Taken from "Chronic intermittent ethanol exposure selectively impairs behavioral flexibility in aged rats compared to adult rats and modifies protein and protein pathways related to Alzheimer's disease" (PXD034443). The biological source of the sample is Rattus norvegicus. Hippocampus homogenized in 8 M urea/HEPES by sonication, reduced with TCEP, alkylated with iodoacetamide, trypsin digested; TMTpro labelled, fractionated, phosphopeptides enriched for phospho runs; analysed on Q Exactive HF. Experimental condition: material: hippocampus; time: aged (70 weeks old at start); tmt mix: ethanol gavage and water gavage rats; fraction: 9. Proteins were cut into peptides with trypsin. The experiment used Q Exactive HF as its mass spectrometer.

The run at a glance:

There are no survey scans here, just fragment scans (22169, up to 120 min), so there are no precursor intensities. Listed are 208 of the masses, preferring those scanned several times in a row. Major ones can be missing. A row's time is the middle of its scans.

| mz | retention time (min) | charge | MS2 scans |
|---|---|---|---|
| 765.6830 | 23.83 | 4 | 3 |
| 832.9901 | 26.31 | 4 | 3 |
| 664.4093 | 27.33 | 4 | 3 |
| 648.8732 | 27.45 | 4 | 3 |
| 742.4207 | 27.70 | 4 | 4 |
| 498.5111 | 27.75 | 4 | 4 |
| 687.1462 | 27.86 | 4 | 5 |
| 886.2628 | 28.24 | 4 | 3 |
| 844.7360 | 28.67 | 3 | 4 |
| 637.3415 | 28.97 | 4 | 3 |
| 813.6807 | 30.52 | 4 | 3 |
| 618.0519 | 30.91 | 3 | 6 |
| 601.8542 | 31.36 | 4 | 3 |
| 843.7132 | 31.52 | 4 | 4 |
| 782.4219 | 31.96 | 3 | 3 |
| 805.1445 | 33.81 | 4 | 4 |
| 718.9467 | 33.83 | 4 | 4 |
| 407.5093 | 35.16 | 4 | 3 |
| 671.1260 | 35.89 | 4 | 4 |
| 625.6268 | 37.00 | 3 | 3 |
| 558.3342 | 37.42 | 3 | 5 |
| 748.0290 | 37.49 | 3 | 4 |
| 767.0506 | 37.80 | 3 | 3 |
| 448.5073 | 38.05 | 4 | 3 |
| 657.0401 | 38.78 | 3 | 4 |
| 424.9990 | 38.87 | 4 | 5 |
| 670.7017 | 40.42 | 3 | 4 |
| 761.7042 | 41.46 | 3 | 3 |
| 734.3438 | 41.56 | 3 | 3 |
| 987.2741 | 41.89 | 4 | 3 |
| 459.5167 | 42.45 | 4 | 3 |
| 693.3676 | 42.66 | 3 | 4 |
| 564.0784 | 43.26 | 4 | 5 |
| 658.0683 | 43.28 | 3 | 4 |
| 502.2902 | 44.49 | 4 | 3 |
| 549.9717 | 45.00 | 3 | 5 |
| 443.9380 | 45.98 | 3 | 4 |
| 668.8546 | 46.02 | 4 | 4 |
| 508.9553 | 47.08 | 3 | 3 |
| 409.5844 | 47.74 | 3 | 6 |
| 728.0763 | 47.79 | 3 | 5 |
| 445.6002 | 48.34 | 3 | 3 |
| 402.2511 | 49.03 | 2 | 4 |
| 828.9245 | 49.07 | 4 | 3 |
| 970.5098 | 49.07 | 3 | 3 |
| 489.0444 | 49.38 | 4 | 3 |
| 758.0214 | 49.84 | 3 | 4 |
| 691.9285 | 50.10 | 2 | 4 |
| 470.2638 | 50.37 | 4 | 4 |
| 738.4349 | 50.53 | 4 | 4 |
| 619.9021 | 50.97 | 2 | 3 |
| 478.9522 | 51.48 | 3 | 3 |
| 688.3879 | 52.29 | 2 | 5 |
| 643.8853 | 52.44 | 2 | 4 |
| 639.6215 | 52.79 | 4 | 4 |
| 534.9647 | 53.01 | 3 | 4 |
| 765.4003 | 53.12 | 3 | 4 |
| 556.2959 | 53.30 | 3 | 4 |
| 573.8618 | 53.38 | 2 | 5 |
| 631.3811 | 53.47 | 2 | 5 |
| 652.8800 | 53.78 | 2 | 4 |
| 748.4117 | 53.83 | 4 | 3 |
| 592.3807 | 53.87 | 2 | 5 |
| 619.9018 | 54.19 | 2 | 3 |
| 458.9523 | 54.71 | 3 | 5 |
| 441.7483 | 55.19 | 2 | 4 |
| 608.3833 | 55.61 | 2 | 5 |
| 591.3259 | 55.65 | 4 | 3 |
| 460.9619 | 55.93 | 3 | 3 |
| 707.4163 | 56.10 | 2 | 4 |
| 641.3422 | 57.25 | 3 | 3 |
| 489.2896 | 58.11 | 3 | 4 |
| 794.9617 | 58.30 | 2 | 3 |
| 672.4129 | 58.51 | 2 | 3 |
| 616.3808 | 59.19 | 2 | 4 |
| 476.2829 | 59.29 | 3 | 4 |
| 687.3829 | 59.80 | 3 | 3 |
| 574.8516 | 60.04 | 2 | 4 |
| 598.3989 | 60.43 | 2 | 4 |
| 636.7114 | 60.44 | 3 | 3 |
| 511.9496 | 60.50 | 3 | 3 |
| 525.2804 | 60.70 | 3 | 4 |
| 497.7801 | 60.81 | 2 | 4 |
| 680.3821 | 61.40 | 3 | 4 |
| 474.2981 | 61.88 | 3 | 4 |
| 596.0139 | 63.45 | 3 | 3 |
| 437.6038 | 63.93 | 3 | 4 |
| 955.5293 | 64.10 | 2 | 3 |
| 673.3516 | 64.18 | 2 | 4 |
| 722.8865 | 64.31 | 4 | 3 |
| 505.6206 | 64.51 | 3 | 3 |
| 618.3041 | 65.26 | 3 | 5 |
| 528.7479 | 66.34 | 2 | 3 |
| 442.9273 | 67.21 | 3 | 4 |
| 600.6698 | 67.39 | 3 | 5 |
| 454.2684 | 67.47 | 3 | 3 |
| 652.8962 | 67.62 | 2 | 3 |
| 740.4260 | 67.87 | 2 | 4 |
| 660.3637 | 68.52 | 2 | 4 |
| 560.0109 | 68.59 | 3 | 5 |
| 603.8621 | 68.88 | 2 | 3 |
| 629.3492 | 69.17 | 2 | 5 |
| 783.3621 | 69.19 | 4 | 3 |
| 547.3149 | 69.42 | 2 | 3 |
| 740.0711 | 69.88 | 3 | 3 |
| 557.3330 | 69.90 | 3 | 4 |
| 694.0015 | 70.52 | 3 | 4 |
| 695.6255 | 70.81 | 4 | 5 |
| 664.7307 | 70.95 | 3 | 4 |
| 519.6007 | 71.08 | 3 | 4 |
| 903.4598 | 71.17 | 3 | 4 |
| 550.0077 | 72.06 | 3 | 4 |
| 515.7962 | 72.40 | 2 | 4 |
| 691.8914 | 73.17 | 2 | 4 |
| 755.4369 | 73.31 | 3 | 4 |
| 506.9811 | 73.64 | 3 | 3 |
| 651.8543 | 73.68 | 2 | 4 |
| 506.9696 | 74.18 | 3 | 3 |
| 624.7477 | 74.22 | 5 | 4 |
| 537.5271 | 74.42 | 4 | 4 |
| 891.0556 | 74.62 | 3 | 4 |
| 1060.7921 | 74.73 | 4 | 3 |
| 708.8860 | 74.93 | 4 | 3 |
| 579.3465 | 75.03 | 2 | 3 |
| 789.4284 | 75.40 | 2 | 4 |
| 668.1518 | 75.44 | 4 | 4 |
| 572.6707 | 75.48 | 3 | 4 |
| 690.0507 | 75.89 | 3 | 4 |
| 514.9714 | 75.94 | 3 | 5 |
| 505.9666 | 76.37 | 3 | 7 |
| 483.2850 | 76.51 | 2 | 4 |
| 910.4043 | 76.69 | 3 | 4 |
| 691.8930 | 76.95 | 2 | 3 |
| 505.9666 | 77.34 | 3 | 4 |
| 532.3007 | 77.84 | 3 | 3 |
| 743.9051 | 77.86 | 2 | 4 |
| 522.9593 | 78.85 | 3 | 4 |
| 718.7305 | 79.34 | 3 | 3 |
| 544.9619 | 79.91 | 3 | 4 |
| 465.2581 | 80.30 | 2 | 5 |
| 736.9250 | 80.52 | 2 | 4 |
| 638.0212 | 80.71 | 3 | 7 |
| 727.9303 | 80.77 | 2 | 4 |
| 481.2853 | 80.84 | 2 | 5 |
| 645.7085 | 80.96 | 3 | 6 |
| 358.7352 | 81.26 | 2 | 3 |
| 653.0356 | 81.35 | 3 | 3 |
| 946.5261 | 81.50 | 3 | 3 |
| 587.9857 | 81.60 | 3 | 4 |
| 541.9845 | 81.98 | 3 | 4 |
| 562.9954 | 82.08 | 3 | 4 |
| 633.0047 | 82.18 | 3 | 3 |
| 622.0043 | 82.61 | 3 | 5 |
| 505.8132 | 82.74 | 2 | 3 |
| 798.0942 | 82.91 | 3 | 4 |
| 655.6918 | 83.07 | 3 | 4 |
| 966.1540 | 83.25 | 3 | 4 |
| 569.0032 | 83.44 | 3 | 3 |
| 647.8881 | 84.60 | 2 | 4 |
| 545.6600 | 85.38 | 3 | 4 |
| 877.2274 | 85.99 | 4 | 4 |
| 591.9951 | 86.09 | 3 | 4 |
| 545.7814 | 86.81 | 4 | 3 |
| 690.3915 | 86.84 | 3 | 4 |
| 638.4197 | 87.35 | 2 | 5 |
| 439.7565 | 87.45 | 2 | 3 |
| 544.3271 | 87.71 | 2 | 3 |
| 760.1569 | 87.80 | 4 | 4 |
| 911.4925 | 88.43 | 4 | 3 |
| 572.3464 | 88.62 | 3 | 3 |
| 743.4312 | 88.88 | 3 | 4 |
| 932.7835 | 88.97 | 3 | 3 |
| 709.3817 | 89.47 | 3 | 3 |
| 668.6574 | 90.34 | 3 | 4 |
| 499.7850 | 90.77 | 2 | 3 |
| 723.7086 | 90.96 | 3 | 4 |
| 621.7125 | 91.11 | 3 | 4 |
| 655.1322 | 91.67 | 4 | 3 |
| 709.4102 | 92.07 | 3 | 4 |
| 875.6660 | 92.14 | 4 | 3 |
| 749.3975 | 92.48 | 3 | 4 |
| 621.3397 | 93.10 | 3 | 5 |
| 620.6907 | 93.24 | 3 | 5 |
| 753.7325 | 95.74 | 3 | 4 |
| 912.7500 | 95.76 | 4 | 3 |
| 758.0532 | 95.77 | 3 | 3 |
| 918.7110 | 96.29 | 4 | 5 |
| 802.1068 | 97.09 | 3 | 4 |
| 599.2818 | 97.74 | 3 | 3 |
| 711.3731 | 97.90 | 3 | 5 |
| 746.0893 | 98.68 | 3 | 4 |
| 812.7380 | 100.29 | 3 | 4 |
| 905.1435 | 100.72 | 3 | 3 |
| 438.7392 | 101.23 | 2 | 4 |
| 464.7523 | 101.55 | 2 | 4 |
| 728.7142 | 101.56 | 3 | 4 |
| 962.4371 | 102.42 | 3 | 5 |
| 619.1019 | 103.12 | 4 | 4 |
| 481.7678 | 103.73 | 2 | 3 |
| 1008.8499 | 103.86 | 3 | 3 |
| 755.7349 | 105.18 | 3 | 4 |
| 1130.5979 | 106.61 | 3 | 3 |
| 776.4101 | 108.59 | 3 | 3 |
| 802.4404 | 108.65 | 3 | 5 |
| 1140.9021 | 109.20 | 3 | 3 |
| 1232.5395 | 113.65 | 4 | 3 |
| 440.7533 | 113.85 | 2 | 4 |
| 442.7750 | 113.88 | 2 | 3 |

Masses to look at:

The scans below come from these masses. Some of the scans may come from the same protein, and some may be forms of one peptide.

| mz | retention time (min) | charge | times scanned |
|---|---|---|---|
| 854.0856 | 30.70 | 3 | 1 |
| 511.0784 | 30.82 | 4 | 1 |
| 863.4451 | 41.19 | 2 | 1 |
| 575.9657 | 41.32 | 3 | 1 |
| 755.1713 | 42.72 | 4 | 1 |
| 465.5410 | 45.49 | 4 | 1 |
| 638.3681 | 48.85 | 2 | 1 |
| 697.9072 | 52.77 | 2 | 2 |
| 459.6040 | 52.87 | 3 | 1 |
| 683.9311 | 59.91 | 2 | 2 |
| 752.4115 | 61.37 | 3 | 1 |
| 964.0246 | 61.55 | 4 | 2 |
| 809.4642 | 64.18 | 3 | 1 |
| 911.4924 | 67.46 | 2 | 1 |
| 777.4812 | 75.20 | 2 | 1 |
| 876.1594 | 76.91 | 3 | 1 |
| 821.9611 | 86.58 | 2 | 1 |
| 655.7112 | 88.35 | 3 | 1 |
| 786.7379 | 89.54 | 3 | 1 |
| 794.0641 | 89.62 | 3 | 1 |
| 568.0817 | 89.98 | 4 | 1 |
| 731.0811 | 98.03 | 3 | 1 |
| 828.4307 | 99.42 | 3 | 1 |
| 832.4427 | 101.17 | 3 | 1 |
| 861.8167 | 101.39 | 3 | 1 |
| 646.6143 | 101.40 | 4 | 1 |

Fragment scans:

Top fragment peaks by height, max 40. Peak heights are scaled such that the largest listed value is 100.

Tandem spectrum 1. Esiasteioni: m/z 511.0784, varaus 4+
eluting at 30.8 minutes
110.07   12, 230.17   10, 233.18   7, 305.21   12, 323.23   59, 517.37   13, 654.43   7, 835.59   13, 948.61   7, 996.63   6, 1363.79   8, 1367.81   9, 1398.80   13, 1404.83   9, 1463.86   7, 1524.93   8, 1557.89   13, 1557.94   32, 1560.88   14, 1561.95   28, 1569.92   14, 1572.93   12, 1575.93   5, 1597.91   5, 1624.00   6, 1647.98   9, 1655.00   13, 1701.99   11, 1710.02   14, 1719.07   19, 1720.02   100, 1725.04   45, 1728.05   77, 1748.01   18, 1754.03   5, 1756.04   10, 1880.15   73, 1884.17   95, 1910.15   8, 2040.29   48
Fragment matches: none
Leading candidate: no confident match

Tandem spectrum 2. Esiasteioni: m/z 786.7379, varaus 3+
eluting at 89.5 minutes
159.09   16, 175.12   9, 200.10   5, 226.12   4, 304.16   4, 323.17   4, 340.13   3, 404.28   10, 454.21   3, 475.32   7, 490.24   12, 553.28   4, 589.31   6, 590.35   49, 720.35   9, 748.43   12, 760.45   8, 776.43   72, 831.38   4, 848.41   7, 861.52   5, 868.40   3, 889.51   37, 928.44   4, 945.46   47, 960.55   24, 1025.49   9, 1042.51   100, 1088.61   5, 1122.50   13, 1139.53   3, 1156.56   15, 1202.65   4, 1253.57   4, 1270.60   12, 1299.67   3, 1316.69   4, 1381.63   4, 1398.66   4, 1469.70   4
Fragment matches: [(159.09, "imm(W)"), (175.12, "y1"), (200.10, "AQ internal"), (226.12, "PQ internal"), (304.16, "y2"), (323.17, "PPQ internal"), (404.28, "b1"), (454.21, "PPQM internal"), (475.32, "b2"), (490.24, "y3"), (553.28, "PPQMV internal"), (589.31, "y4"), (590.35, "b3"), (720.35, "y5"), (748.43, "a4"), (776.43, "b4"), (831.38, "y6-NH3"), (848.41, "y6"), (861.52, "a5"), (889.51, "b5"), (928.44, "y7-NH3"), (945.46, "y7"), (960.55, "b6"), (1025.49, "y8-NH3"), (1042.51, "y8"), (1088.61, "b7"), (1139.53, "y9-NH3"), (1156.56, "y9"), (1202.65, "b8"), (1253.57, "y10-NH3"), (1270.60, "y10"), (1299.67, "b9-NH3"), (1316.69, "b9"), (1381.63, "y11-NH3"), (1398.66, "y11"), (1469.70, "y12")]
Leading candidate: (tmtpro)-VADWLAQNNPPQMVWER, secure, 99%

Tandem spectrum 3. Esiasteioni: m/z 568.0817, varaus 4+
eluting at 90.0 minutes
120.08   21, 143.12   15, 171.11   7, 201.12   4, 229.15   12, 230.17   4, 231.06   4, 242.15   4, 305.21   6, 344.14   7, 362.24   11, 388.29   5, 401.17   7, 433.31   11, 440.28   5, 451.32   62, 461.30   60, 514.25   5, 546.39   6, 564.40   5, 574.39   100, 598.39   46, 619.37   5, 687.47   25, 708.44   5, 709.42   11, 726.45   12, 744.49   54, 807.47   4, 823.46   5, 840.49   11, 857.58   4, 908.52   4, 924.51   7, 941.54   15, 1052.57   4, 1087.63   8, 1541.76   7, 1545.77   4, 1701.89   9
Fragment matches: [(120.08, "imm(F)"), (143.12, "LG-CO internal"), (171.11, "LG internal"), (231.06, "DD internal"), (242.15, "LQ internal"), (305.21, "tag ion"), (344.14, "IDD internal"), (362.24, "b1"), (401.17, "GIDD internal"), (433.31, "a2"), (451.32, "y1"), (461.30, "b2"), (546.39, "a3"), (574.39, "b3"), (598.39, "y2"), (687.47, "b4"), (708.44, "y3-H2O"), (709.42, "y3-NH3"), (726.45, "y3"), (744.49, "b5"), (823.46, "y4-NH3"), (840.49, "y4"), (857.58, "b6"), (924.51, "y5-NH3"), (941.54, "y5"), (1052.57, "y6-NH3"), (1087.63, "b8")]
Leading candidate: (tmtpro)-GVLLGIDDLQTNQFK(tmtpro), secure, 99%

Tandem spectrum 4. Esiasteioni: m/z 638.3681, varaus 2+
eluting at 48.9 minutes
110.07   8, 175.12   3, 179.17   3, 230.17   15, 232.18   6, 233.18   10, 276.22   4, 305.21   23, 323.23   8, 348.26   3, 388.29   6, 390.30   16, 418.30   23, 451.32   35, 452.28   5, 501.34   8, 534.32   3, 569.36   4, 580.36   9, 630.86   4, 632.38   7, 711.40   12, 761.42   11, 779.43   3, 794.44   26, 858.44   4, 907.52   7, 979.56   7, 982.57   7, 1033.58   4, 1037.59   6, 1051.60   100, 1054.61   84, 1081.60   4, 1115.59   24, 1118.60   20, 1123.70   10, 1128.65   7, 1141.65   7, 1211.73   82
Fragment matches: none
Leading candidate: not identified

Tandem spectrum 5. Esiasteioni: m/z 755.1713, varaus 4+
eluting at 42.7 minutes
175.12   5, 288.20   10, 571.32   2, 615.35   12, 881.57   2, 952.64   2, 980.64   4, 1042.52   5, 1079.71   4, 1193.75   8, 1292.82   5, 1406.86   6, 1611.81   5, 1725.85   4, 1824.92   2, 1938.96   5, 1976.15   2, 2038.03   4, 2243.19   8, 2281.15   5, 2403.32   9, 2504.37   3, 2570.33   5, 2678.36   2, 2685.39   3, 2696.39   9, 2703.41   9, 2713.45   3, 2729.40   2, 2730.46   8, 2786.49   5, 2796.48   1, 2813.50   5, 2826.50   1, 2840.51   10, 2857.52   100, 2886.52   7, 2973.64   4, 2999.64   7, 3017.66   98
Fragment matches: [(175.12, "y1"), (288.20, "y2"), (615.35, "y5"), (881.57, "b3"), (952.64, "a4"), (980.64, "b4"), (1042.52, "y9"), (1079.71, "b5"), (1193.75, "b6"), (1292.82, "b7"), (1406.86, "b8"), (1611.81, "y14"), (1725.85, "y15"), (1824.92, "y16"), (1938.96, "y17"), (1976.15, "b13"), (2038.03, "y18"), (2281.15, "y21"), (2403.32, "b17"), (2504.37, "b18"), (2713.45, "b20-NH3"), (2730.46, "b20"), (2826.50, "b21-NH3"), (3017.66, "precursor")]
Leading candidate: (tmtpro)-K(tmtpro)GSVVNVNPTNTRPQSDTPEIR, secure, 99%

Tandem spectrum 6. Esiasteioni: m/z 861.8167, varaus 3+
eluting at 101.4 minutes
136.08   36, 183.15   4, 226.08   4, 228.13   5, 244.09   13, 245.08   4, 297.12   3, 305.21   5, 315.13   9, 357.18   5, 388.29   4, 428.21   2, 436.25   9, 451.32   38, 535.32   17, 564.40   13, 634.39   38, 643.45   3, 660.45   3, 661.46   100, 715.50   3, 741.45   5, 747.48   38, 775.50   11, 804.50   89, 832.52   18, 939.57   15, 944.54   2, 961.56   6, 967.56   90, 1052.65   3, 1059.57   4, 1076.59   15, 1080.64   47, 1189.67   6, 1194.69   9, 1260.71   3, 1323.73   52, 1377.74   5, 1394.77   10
Fragment matches: [(136.08, "imm(Y)"), (226.08, "NE-H2O internal"), (228.13, "IN internal"), (244.09, "NE internal"), (245.08, "DE internal"), (297.12, "NEA-H2O internal"), (305.21, "tag ion"), (315.13, "NEA internal"), (357.18, "INE internal"), (428.21, "INEA internal"), (436.25, "b1"), (451.32, "y1"), (535.32, "b2"), (564.40, "y2"), (634.39, "b3"), (643.45, "y3-H2O"), (661.46, "y3"), (747.48, "b4"), (775.50, "y4"), (804.50, "b5"), (832.52, "y5"), (939.57, "a6"), (944.54, "y6-NH3"), (961.56, "y6"), (967.56, "b6"), (1052.65, "a7"), (1059.57, "y7-NH3"), (1076.59, "y7"), (1080.64, "b7"), (1189.67, "y8"), (1194.69, "b8"), (1260.71, "y9"), (1323.73, "b9"), (1377.74, "b10-NH3"), (1394.77, "b10")]
Leading candidate: (tmtpro)-MVVLGYINEAIDEGNPLK(tmtpro), secure, 99%

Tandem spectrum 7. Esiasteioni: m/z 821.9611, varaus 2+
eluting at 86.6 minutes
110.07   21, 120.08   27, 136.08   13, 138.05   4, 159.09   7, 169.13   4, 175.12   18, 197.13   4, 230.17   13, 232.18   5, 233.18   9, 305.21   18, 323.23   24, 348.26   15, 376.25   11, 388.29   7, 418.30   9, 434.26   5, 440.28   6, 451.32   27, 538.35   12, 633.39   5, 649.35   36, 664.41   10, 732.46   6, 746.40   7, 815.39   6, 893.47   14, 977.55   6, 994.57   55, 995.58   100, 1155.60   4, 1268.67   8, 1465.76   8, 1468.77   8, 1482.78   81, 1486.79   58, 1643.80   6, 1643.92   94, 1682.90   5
Fragment matches: [(120.08, "imm(F)"), (136.08, "imm(Y)"), (175.12, "y1"), (305.21, "tag ion"), (348.26, "a1"), (376.25, "b1"), (649.35, "b4"), (746.40, "b5"), (893.47, "b6"), (977.55, "y8-NH3"), (994.57, "y8"), (1155.60, "b8")]
Leading candidate: (tmtpro)-AASDPFVYSLLR, secure, 99%

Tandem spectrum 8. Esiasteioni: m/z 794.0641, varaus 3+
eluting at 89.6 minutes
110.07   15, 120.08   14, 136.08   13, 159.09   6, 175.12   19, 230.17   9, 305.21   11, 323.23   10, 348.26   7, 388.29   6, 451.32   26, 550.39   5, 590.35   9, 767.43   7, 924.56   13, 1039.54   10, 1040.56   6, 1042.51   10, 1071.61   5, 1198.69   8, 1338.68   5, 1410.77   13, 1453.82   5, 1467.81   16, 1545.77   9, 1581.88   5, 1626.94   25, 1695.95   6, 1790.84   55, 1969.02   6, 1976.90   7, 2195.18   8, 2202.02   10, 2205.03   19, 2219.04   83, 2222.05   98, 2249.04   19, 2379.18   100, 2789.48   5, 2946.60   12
Fragment matches: none
Leading candidate: not identified

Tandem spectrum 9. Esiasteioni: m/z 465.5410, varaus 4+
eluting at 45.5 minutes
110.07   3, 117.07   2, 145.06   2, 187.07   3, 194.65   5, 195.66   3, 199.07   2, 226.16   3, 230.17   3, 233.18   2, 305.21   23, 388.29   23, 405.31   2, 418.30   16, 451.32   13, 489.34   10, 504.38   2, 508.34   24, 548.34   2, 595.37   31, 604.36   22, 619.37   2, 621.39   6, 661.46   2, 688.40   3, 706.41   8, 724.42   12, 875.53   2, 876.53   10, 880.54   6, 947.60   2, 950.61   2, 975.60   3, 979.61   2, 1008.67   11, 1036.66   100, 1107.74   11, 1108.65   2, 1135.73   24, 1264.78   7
Fragment matches: [(117.07, "SG-CO internal"), (145.06, "SG internal"), (187.07, "AD internal"), (226.16, "y1^2"), (305.21, "tag ion"), (418.30, "b1"), (451.32, "y1"), (489.34, "b2"), (508.34, "y2"), (548.34, "DK(tmtpro) internal"), (595.37, "y3"), (604.36, "b3"), (619.37, "ADK(tmtpro) internal"), (706.41, "y4-H2O"), (724.42, "y4"), (1008.67, "a4"), (1036.66, "b4"), (1107.74, "a5"), (1135.73, "b5"), (1264.78, "b6")]
Leading candidate: (tmtpro)-IADK(tmtpro)VESGK(tmtpro), secure, 99%

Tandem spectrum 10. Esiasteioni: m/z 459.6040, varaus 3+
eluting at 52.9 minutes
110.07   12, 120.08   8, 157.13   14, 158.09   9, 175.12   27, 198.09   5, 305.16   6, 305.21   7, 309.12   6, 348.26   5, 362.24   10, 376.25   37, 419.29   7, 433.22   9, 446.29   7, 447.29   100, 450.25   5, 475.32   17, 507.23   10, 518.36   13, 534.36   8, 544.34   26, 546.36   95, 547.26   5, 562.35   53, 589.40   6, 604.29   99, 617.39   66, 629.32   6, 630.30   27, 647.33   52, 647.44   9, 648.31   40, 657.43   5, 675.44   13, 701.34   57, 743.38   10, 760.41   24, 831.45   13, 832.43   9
Fragment matches: [(120.08, "imm(F)"), (158.09, "y1-NH3"), (175.12, "y1"), (198.09, "QS(-h2o) internal"), (305.16, "y2-NH3"), (305.21, "tag ion"), (348.26, "a1"), (376.25, "b1"), (419.29, "a2"), (433.22, "y3-NH3"), (447.29, "b2"), (450.25, "y3"), (518.36, "a3"), (546.36, "b3"), (589.40, "a4"), (617.39, "b4"), (629.32, "y5-H2O"), (630.30, "y5-NH3"), (647.33, "y5"), (743.38, "y6-NH3"), (760.41, "y6"), (831.45, "y7")]
Leading candidate: (tmtpro)-AAVAIQS(-h2o)QFR, probable, 90%

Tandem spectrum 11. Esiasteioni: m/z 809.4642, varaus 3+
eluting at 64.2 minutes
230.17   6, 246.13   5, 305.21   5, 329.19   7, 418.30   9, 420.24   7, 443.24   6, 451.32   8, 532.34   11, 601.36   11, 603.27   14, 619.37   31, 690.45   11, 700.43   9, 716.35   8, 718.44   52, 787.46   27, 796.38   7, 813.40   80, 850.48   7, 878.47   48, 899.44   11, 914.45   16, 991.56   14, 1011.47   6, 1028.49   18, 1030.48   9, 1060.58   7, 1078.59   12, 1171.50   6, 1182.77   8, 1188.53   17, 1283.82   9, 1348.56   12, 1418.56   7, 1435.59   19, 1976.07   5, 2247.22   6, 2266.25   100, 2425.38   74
Fragment matches: [(305.21, "tag ion"), (420.24, "b1"), (451.32, "y1"), (690.45, "y7-NH3^2"), (899.44, "b6"), (1030.48, "b7"), (1182.77, "y5"), (1283.82, "y6"), (1976.07, "b13")]
Leading candidate: (tmtpro)-DYTSGAMLTGELK(tmtpro)K(tmtpro), probable, 90%

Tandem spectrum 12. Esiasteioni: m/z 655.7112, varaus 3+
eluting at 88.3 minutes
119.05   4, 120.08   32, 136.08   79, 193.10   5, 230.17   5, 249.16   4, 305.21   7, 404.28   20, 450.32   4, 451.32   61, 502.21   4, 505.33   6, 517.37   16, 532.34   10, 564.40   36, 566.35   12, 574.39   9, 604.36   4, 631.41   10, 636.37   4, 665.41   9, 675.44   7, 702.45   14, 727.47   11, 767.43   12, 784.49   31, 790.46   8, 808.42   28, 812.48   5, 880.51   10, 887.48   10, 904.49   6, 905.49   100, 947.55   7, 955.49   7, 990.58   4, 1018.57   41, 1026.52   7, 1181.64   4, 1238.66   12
Fragment matches: [(136.08, "imm(Y)"), (305.21, "tag ion"), (404.28, "b1"), (451.32, "y1"), (517.37, "b2"), (564.40, "y2"), (574.39, "b3"), (675.44, "b4"), (727.47, "y3"), (784.49, "y4"), (790.46, "b5"), (887.48, "b6-H2O"), (905.49, "b6"), (947.55, "y5"), (990.58, "a7"), (1018.57, "b7"), (1181.64, "b8"), (1238.66, "b9")]
Leading candidate: (tmtpro)-VLGTDDLYGYLK(tmtpro), secure, 99%

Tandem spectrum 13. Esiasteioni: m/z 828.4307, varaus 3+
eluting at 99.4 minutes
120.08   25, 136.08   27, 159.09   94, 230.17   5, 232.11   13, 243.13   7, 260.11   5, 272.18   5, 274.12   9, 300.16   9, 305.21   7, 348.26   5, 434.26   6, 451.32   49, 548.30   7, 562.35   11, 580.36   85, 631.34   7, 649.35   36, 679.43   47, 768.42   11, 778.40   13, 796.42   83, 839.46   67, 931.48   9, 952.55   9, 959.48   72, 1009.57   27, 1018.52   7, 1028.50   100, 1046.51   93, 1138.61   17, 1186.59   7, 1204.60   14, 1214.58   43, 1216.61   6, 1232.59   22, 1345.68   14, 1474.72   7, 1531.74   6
Fragment matches: [(120.08, "imm(F)"), (136.08, "imm(Y)"), (159.09, "imm(W)"), (232.11, "C(cam)V-CO internal"), (243.13, "LE internal"), (260.11, "C(cam)V internal"), (274.12, "SW internal"), (300.16, "LEG internal"), (305.21, "tag ion"), (434.26, "b1"), (451.32, "y1"), (548.30, "b2"), (562.35, "y2-H2O"), (580.36, "y2"), (631.34, "b3-H2O"), (649.35, "b3"), (679.43, "y3"), (768.42, "a4"), (778.40, "b4-H2O"), (796.42, "b4"), (839.46, "y4"), (931.48, "a5"), (952.55, "y5"), (959.48, "b5"), (1009.57, "y6"), (1018.52, "a6"), (1028.50, "b6-H2O"), (1046.51, "b6"), (1138.61, "y7"), (1204.60, "a7"), (1214.58, "b7-H2O"), (1232.59, "b7"), (1345.68, "b8"), (1474.72, "b9"), (1531.74, "b10")]
Leading candidate: (tmtpro)-ENTFYSWLEGLC(cam)VEK(tmtpro), secure, 99%

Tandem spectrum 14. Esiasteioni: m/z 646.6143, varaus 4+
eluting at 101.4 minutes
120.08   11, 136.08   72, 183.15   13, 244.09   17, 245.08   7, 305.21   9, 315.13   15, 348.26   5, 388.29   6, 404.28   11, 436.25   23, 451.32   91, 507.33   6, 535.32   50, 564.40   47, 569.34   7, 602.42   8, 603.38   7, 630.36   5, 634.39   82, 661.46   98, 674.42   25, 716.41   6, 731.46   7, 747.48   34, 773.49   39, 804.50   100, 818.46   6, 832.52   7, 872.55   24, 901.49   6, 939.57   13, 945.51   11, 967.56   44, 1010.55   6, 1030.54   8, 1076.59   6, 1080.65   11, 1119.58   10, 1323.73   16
The same neutral mass as scan 6, in a different charge state and at about the same time. The peaks in common include scan 6's b6, b7, b9, y1, y2, y3, y5 and y7.
Fragment matches: [(136.08, "imm(Y)"), (244.09, "NE internal"), (245.08, "DE internal"), (305.21, "tag ion"), (315.13, "NEA internal"), (436.25, "b1"), (451.32, "y1"), (507.33, "a2"), (535.32, "b2"), (564.40, "y2"), (634.39, "b3"), (661.46, "y3"), (747.48, "b4"), (804.50, "b5"), (832.52, "y5"), (939.57, "a6"), (967.56, "b6"), (1076.59, "y7"), (1080.65, "b7"), (1323.73, "b9")]
Leading candidate: (tmtpro)-MVVLGYINEAIDEGNPLK(tmtpro), secure, 99%

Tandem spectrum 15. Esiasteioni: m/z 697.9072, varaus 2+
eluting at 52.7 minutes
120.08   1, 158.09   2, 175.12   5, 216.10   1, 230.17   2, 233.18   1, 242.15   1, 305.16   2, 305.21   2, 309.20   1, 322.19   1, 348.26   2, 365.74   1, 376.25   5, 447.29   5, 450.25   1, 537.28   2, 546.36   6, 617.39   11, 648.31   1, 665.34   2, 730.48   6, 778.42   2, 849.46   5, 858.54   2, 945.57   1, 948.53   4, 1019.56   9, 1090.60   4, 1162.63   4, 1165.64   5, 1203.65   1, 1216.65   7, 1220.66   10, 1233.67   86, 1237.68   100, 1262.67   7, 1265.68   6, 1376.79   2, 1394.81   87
Compared with scan 10, the neutral mass is about 18.01 Da heavier. Shared peaks include scan 10's b1, b2, b3, b4, y1 and y3. Shifted by that mass: that scan's y5 to 665.34, y6 to 778.42, y7 to 849.46.
Fragment matches: [(120.08, "imm(F)"), (158.09, "y1-NH3"), (175.12, "y1"), (305.16, "y2-NH3"), (305.21, "tag ion"), (322.19, "y2"), (348.26, "a1"), (376.25, "b1"), (447.29, "b2"), (450.25, "y3"), (537.28, "y4"), (546.36, "b3"), (617.39, "b4"), (648.31, "y5-NH3"), (665.34, "y5"), (730.48, "b5"), (778.42, "y6"), (849.46, "y7"), (858.54, "b6"), (945.57, "b7"), (948.53, "y8"), (1019.56, "y9"), (1394.81, "precursor")]
Leading candidate: (tmtpro)-AAVAIQSQFR, secure, 99%

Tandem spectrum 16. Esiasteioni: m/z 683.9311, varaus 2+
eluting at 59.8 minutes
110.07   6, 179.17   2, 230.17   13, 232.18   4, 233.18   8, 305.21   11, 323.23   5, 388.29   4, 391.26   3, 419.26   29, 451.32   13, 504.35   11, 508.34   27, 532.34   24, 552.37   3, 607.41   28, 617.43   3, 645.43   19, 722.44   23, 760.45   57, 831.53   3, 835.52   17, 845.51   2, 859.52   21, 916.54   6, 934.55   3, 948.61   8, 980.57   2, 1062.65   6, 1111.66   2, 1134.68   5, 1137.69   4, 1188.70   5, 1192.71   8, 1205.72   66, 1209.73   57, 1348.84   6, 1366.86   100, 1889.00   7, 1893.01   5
Fragment matches: [(305.21, "tag ion"), (391.26, "a1"), (419.26, "b1"), (451.32, "y1"), (504.35, "a2"), (508.34, "y2"), (532.34, "b2"), (607.41, "y3"), (617.43, "a3"), (645.43, "b3"), (722.44, "y4"), (760.45, "b4"), (831.53, "a5"), (835.52, "y5"), (859.52, "b5"), (916.54, "b6"), (948.61, "y6"), (1366.86, "precursor")]
Leading candidate: (tmtpro)-NIIDVGK(tmtpro), secure, 99%

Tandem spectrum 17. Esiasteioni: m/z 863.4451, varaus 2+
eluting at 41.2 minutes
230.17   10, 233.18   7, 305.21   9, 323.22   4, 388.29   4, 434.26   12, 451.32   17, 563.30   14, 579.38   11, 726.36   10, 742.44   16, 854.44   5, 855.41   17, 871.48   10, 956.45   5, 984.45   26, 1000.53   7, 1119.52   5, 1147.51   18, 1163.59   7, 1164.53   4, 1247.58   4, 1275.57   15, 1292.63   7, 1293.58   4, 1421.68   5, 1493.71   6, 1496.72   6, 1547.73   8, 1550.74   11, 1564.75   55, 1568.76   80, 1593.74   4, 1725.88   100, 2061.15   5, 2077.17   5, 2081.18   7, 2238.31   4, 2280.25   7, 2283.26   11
Fragment matches: [(305.21, "tag ion"), (434.26, "b1"), (451.32, "y1"), (563.30, "b2"), (579.38, "y2"), (726.36, "b3"), (742.44, "y3"), (854.44, "precursor-H2O^2"), (855.41, "b4"), (871.48, "y4"), (956.45, "a5"), (984.45, "b5"), (1000.53, "y5"), (1119.52, "a6"), (1147.51, "b6"), (1163.59, "y6"), (1247.58, "a7"), (1275.57, "b7"), (1292.63, "y7"), (1725.88, "precursor")]
Leading candidate: (tmtpro)-EEYEEYQK(tmtpro), secure, 99%

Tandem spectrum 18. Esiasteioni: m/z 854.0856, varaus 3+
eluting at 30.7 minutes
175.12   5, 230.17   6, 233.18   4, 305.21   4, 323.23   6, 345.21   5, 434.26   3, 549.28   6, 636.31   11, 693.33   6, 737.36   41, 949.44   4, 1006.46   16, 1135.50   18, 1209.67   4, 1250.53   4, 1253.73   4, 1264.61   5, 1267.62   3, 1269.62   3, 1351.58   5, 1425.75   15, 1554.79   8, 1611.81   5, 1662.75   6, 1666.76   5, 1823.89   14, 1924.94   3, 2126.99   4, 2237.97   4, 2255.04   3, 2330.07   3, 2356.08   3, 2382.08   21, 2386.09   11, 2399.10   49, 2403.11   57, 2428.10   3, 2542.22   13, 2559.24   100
Fragment matches: [(175.12, "y1"), (305.21, "tag ion"), (434.26, "b1"), (549.28, "b2"), (636.31, "y5"), (737.36, "y6"), (949.44, "y8"), (1006.46, "y9"), (1135.50, "y10"), (1209.67, "b5"), (1250.53, "y11"), (1351.58, "y12"), (1425.75, "b7"), (1554.79, "b8"), (1611.81, "b9"), (1823.89, "b11"), (1924.94, "b12"), (2126.99, "y16")]
Leading candidate: (tmtpro)-EDNNK(tmtpro)TDEGPDTPSYNR, secure, 99%

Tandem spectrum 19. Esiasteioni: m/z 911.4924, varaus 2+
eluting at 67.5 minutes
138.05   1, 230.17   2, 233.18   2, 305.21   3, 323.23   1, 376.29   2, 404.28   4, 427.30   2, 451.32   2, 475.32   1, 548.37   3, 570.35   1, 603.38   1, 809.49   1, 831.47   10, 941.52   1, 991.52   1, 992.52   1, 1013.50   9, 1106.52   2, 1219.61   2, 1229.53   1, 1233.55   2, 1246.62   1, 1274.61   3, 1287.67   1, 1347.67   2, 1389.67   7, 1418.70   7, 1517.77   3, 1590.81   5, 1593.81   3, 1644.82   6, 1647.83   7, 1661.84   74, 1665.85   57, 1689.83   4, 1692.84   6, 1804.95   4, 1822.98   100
Fragment matches: [(305.21, "tag ion"), (376.29, "a1"), (404.28, "b1"), (451.32, "y1"), (475.32, "b2"), (548.37, "y2"), (603.38, "b3"), (809.49, "y4"), (1013.50, "b6"), (1106.52, "y6"), (1219.61, "y7"), (1246.62, "a8"), (1274.61, "b8"), (1347.67, "y8"), (1418.70, "y9")]
Leading candidate: (tmtpro)-VAQLC(cam)DFNPK(tmtpro), carrying a sodium ion in place of a proton (+21.982 Da) at an undetermined site, uncertain, 40%

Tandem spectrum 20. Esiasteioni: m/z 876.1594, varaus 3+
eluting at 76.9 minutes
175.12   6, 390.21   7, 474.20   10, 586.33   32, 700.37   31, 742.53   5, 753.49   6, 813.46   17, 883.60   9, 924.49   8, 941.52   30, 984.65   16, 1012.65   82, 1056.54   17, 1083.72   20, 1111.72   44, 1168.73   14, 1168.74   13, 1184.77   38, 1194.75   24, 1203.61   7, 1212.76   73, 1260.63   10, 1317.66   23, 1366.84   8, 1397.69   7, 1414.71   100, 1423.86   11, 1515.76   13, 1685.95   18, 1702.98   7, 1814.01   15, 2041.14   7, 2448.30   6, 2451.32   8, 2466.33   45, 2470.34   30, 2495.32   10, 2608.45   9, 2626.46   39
Fragment matches: [(175.12, "y1"), (390.21, "y3"), (474.20, "PGGFD internal"), (586.33, "y5"), (700.37, "y6"), (753.49, "b4-NH3"), (813.46, "y7"), (883.60, "b5"), (924.49, "y8-NH3"), (941.52, "y8"), (984.65, "a6"), (1012.65, "b6"), (1056.54, "y9"), (1083.72, "a7"), (1111.72, "b7"), (1184.77, "a8"), (1194.75, "b8-H2O"), (1203.61, "y10"), (1212.76, "b8"), (1260.63, "y11"), (1317.66, "y12"), (1366.84, "b10"), (1397.69, "y13-NH3"), (1414.71, "y13"), (1423.86, "b11"), (1515.76, "y14"), (1685.95, "b13"), (1814.01, "b14"), (2041.14, "b16"), (2626.46, "precursor")]
Leading candidate: (tmtpro)-RPVILEVTPGGFDQINPVTNR, secure, 99%

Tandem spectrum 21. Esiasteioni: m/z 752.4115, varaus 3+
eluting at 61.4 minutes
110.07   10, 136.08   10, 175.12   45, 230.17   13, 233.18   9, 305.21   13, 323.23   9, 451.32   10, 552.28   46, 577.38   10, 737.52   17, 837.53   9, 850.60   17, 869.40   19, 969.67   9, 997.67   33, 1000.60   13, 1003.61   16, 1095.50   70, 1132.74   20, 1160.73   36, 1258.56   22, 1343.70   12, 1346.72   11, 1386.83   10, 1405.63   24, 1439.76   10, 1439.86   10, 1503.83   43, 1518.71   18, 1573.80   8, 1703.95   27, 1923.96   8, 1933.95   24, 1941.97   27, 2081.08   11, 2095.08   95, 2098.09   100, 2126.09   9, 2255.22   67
Fragment matches: [(136.08, "imm(Y)"), (175.12, "y1"), (305.21, "tag ion"), (552.28, "y4"), (737.52, "b1"), (850.60, "b2"), (869.40, "y7"), (969.67, "a3"), (997.67, "b3"), (1095.50, "y9"), (1132.74, "a4"), (1160.73, "b4"), (1258.56, "y10"), (1386.83, "b6"), (1405.63, "y11"), (1518.71, "y12"), (1703.95, "b9"), (2255.22, "precursor")]
Leading candidate: (tmtpro)-K(tmtpro)IFYPETTDVYDR, secure, 99%

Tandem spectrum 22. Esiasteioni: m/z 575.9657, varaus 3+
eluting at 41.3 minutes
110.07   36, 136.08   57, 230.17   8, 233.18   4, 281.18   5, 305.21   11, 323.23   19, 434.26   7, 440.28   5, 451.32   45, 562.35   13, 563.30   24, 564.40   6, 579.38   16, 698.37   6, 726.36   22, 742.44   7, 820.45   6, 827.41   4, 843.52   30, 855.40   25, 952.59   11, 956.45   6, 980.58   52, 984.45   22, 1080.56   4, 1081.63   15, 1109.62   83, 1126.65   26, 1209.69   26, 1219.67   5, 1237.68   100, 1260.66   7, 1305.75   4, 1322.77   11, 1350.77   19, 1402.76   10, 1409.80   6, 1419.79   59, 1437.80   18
The same neutral mass as scan 17, at another charge and at about the same time. Shared peaks include that scan's b1, b2, b3, b4, b5, y1, y2 and y3.
Fragment matches: [(136.08, "imm(Y)"), (305.21, "tag ion"), (434.26, "b1"), (451.32, "y1"), (562.35, "y2-NH3"), (563.30, "b2"), (579.38, "y2"), (698.37, "a3"), (726.36, "b3"), (742.44, "y3"), (827.41, "a4"), (855.40, "b4"), (956.45, "a5"), (984.45, "b5")]
Leading candidate: (tmtpro)-EEYEEYQK(tmtpro), secure, 99%

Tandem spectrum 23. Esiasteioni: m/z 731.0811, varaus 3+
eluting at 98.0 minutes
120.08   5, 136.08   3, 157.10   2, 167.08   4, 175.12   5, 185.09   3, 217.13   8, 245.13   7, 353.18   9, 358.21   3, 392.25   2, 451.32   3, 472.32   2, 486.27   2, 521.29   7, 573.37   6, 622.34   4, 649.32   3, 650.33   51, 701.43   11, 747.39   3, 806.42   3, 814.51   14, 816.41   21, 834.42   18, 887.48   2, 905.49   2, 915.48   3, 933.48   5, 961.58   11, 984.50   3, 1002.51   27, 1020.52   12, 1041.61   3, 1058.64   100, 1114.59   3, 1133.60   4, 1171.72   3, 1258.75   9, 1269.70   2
Fragment matches: [(120.08, "imm(F)"), (157.10, "PS-CO internal"), (167.08, "PS-H2O internal"), (175.12, "y1"), (185.09, "PS internal"), (217.13, "PF-CO internal"), (245.13, "PF internal"), (358.21, "LPF internal"), (392.25, "b1"), (472.32, "y4"), (486.27, "PFLQ internal"), (521.29, "b2"), (573.37, "y5"), (622.34, "a3"), (650.33, "b3"), (701.43, "y6"), (747.39, "b4"), (806.42, "a5"), (814.51, "y7"), (816.41, "b5-H2O"), (834.42, "b5"), (905.49, "a6"), (915.48, "b6-H2O"), (933.48, "b6"), (961.58, "y8"), (1002.51, "b7-H2O"), (1020.52, "b7"), (1041.61, "y9-NH3"), (1058.64, "y9"), (1133.60, "b8"), (1171.72, "y10"), (1258.75, "y11")]
Leading candidate: (tmtpro)-SEEPSVSLPFLQTALLR, secure, 99%

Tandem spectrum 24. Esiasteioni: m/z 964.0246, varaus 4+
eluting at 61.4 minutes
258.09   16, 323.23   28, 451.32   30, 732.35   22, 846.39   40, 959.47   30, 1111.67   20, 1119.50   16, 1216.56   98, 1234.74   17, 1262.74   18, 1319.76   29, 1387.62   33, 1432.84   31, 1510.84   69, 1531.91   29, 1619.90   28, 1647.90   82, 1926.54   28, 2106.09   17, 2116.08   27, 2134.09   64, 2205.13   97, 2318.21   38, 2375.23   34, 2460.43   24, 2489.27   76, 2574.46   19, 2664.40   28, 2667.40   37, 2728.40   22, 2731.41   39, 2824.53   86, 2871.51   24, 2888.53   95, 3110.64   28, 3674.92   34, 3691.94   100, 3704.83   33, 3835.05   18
Fragment matches: [(2116.08, "y21-H2O"), (2134.09, "y21")]
Leading candidate: (tmtpro)-ASVRPPAPAGPAWRGRPPPPRSSSC(cam)SGGPRPAASR via the M+1 peak, uncertain, 60% or (tmtpro)-LFSSGTRGTLDPYEGQEVMVRAMLAFLQK(tmtpro), outside chance, 15%

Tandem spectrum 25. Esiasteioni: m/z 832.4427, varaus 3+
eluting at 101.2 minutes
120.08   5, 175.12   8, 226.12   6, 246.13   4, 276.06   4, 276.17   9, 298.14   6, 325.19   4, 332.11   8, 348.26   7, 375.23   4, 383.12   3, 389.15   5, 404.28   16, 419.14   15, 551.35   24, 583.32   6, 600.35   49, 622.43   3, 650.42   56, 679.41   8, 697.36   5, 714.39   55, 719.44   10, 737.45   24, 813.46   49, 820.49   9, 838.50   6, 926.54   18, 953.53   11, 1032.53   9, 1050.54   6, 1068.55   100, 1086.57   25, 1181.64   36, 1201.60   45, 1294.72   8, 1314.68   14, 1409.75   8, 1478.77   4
Fragment matches: [(120.08, "imm(F)"), (175.12, "y1"), (226.12, "PQ internal"), (276.06, "DC(cam) internal"), (276.17, "y2"), (325.19, "PQV internal"), (332.11, "TDD internal"), (375.23, "y3"), (389.15, "LDC(cam) internal"), (404.28, "b1"), (419.14, "STDD internal"), (551.35, "b2"), (583.32, "y5-NH3"), (600.35, "y5"), (622.43, "a3"), (650.42, "b3"), (697.36, "y6-NH3"), (714.39, "y6"), (719.44, "b4-H2O"), (737.45, "b4"), (813.46, "y7"), (820.49, "b5-H2O"), (838.50, "b5"), (926.54, "y8"), (953.53, "b6"), (1050.54, "b7-H2O"), (1068.55, "b7"), (1086.57, "y9"), (1181.64, "b8"), (1201.60, "y10"), (1294.72, "b9"), (1314.68, "y11"), (1409.75, "b10")]
Leading candidate: (tmtpro)-VFVSTDDLLDC(cam)LVNPQVTR, secure, 99%

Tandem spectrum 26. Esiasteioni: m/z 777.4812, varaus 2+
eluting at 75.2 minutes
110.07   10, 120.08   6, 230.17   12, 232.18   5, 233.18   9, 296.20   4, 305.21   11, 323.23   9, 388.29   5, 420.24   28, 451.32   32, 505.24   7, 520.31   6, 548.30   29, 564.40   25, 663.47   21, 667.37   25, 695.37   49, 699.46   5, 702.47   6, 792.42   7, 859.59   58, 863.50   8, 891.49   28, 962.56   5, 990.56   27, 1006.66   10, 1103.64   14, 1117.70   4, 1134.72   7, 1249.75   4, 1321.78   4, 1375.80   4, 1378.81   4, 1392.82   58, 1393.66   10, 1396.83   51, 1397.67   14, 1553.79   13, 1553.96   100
Fragment matches: [(120.08, "imm(F)"), (296.20, "PVV internal"), (305.21, "tag ion"), (420.24, "b1"), (451.32, "y1"), (520.31, "a2"), (548.30, "b2"), (564.40, "y2"), (663.47, "y3"), (667.37, "a3"), (695.37, "b3"), (792.42, "b4"), (859.59, "y5"), (863.50, "a5"), (891.49, "b5"), (962.56, "a6"), (990.56, "b6"), (1006.66, "y6"), (1103.64, "b7"), (1117.70, "y7-NH3"), (1134.72, "y7"), (1553.96, "precursor")]
Leading candidate: (tmtpro)-DQFPVVLK(tmtpro), secure, 99%

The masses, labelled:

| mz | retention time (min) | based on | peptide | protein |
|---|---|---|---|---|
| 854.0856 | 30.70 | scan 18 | (tmtpro)-EDNNK(tmtpro)TDEGPDTPSYNR | Cep170 |
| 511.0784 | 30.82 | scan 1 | unassigned | - |
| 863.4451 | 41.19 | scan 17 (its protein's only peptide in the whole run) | (tmtpro)-EEYEEYQK(tmtpro) | Cplx4 (rests on one peptide) |
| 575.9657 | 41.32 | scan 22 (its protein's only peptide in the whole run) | (tmtpro)-EEYEEYQK(tmtpro) | Cplx4 (rests on one peptide) |
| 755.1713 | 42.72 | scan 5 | (tmtpro)-K(tmtpro)GSVVNVNPTNTRPQSDTPEIR | Map4k4 |
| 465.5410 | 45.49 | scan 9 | (tmtpro)-IADK(tmtpro)VESGK(tmtpro) | Mtmr2 |
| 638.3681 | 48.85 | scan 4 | unassigned | - |
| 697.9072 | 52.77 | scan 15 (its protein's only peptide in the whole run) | (tmtpro)-AAVAIQSQFR | Pcp4 (rests on one peptide) |
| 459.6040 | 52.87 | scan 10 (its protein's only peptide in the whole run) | (tmtpro)-AAVAIQS(-h2o)QFR | Pcp4 (rests on one peptide) |
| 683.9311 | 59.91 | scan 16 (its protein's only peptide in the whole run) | (tmtpro)-NIIDVGK(tmtpro) | Mdp1 (rests on one peptide) |
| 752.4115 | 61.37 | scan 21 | (tmtpro)-K(tmtpro)IFYPETTDVYDR | Iqgap2 |
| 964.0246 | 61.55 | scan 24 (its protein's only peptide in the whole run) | (tmtpro)-ASVRPPAPAGPAWRGRPPPPRSSSC(cam)SGGPRPAASR via the M+1 peak (uncertain) | Csnk2a2, if the peptide is right (rests on one peptide) |
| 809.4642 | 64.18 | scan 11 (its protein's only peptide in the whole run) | (tmtpro)-DYTSGAMLTGELK(tmtpro)K(tmtpro) | Wars1 (rests on one peptide) |
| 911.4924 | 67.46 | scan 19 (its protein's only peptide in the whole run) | (tmtpro)-VAQLC(cam)DFNPK(tmtpro), carrying a sodium ion in place of a proton (+21.982 Da) at an undetermined site (only a guess) | Cltb, if the peptide is right (rests on one peptide) |
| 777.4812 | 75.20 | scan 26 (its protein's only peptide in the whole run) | (tmtpro)-DQFPVVLK(tmtpro) | Epb41l1 (or a close relative) (rests on one peptide) |
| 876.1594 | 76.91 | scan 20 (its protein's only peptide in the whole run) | (tmtpro)-RPVILEVTPGGFDQINPVTNR | Dnajc13 (rests on one peptide) |
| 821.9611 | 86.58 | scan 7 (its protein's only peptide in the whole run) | (tmtpro)-AASDPFVYSLLR | Gpr26 (rests on one peptide) |
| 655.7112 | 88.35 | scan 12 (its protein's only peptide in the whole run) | (tmtpro)-VLGTDDLYGYLK(tmtpro) | Csnk2a2 (rests on one peptide) |
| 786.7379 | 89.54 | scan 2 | (tmtpro)-VADWLAQNNPPQMVWER | Cep170 |
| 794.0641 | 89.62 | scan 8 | unassigned | - |
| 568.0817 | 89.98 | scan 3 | (tmtpro)-GVLLGIDDLQTNQFK(tmtpro) | Iqgap2 |
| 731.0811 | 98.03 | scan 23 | (tmtpro)-SEEPSVSLPFLQTALLR | Cep170 |
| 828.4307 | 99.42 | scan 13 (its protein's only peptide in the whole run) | (tmtpro)-ENTFYSWLEGLC(cam)VEK(tmtpro) | Ero1a (rests on one peptide) |
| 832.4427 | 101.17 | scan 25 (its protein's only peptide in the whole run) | (tmtpro)-VFVSTDDLLDC(cam)LVNPQVTR | Hspbap1 (rests on one peptide) |
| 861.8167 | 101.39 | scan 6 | (tmtpro)-MVVLGYINEAIDEGNPLK(tmtpro) | Iqgap2 |
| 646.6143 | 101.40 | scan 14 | (tmtpro)-MVVLGYINEAIDEGNPLK(tmtpro) | Iqgap2 |

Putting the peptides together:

- Scans 2, 18 and 23: 3 peptides of Centrosomal protein 170 (Cep170, A0A0G2K315). These scans cover residues 332-348, 505-521 and 963-979 of its 1650 residues.
- Scans 3, 6, 14 and 21: 3 peptides of IQ motif containing GTPase activating protein 2 (Iqgap2, A0A8I6AM38). These scans cover residues 127-139, 454-471 and 1490-1504 of its 1575 residues.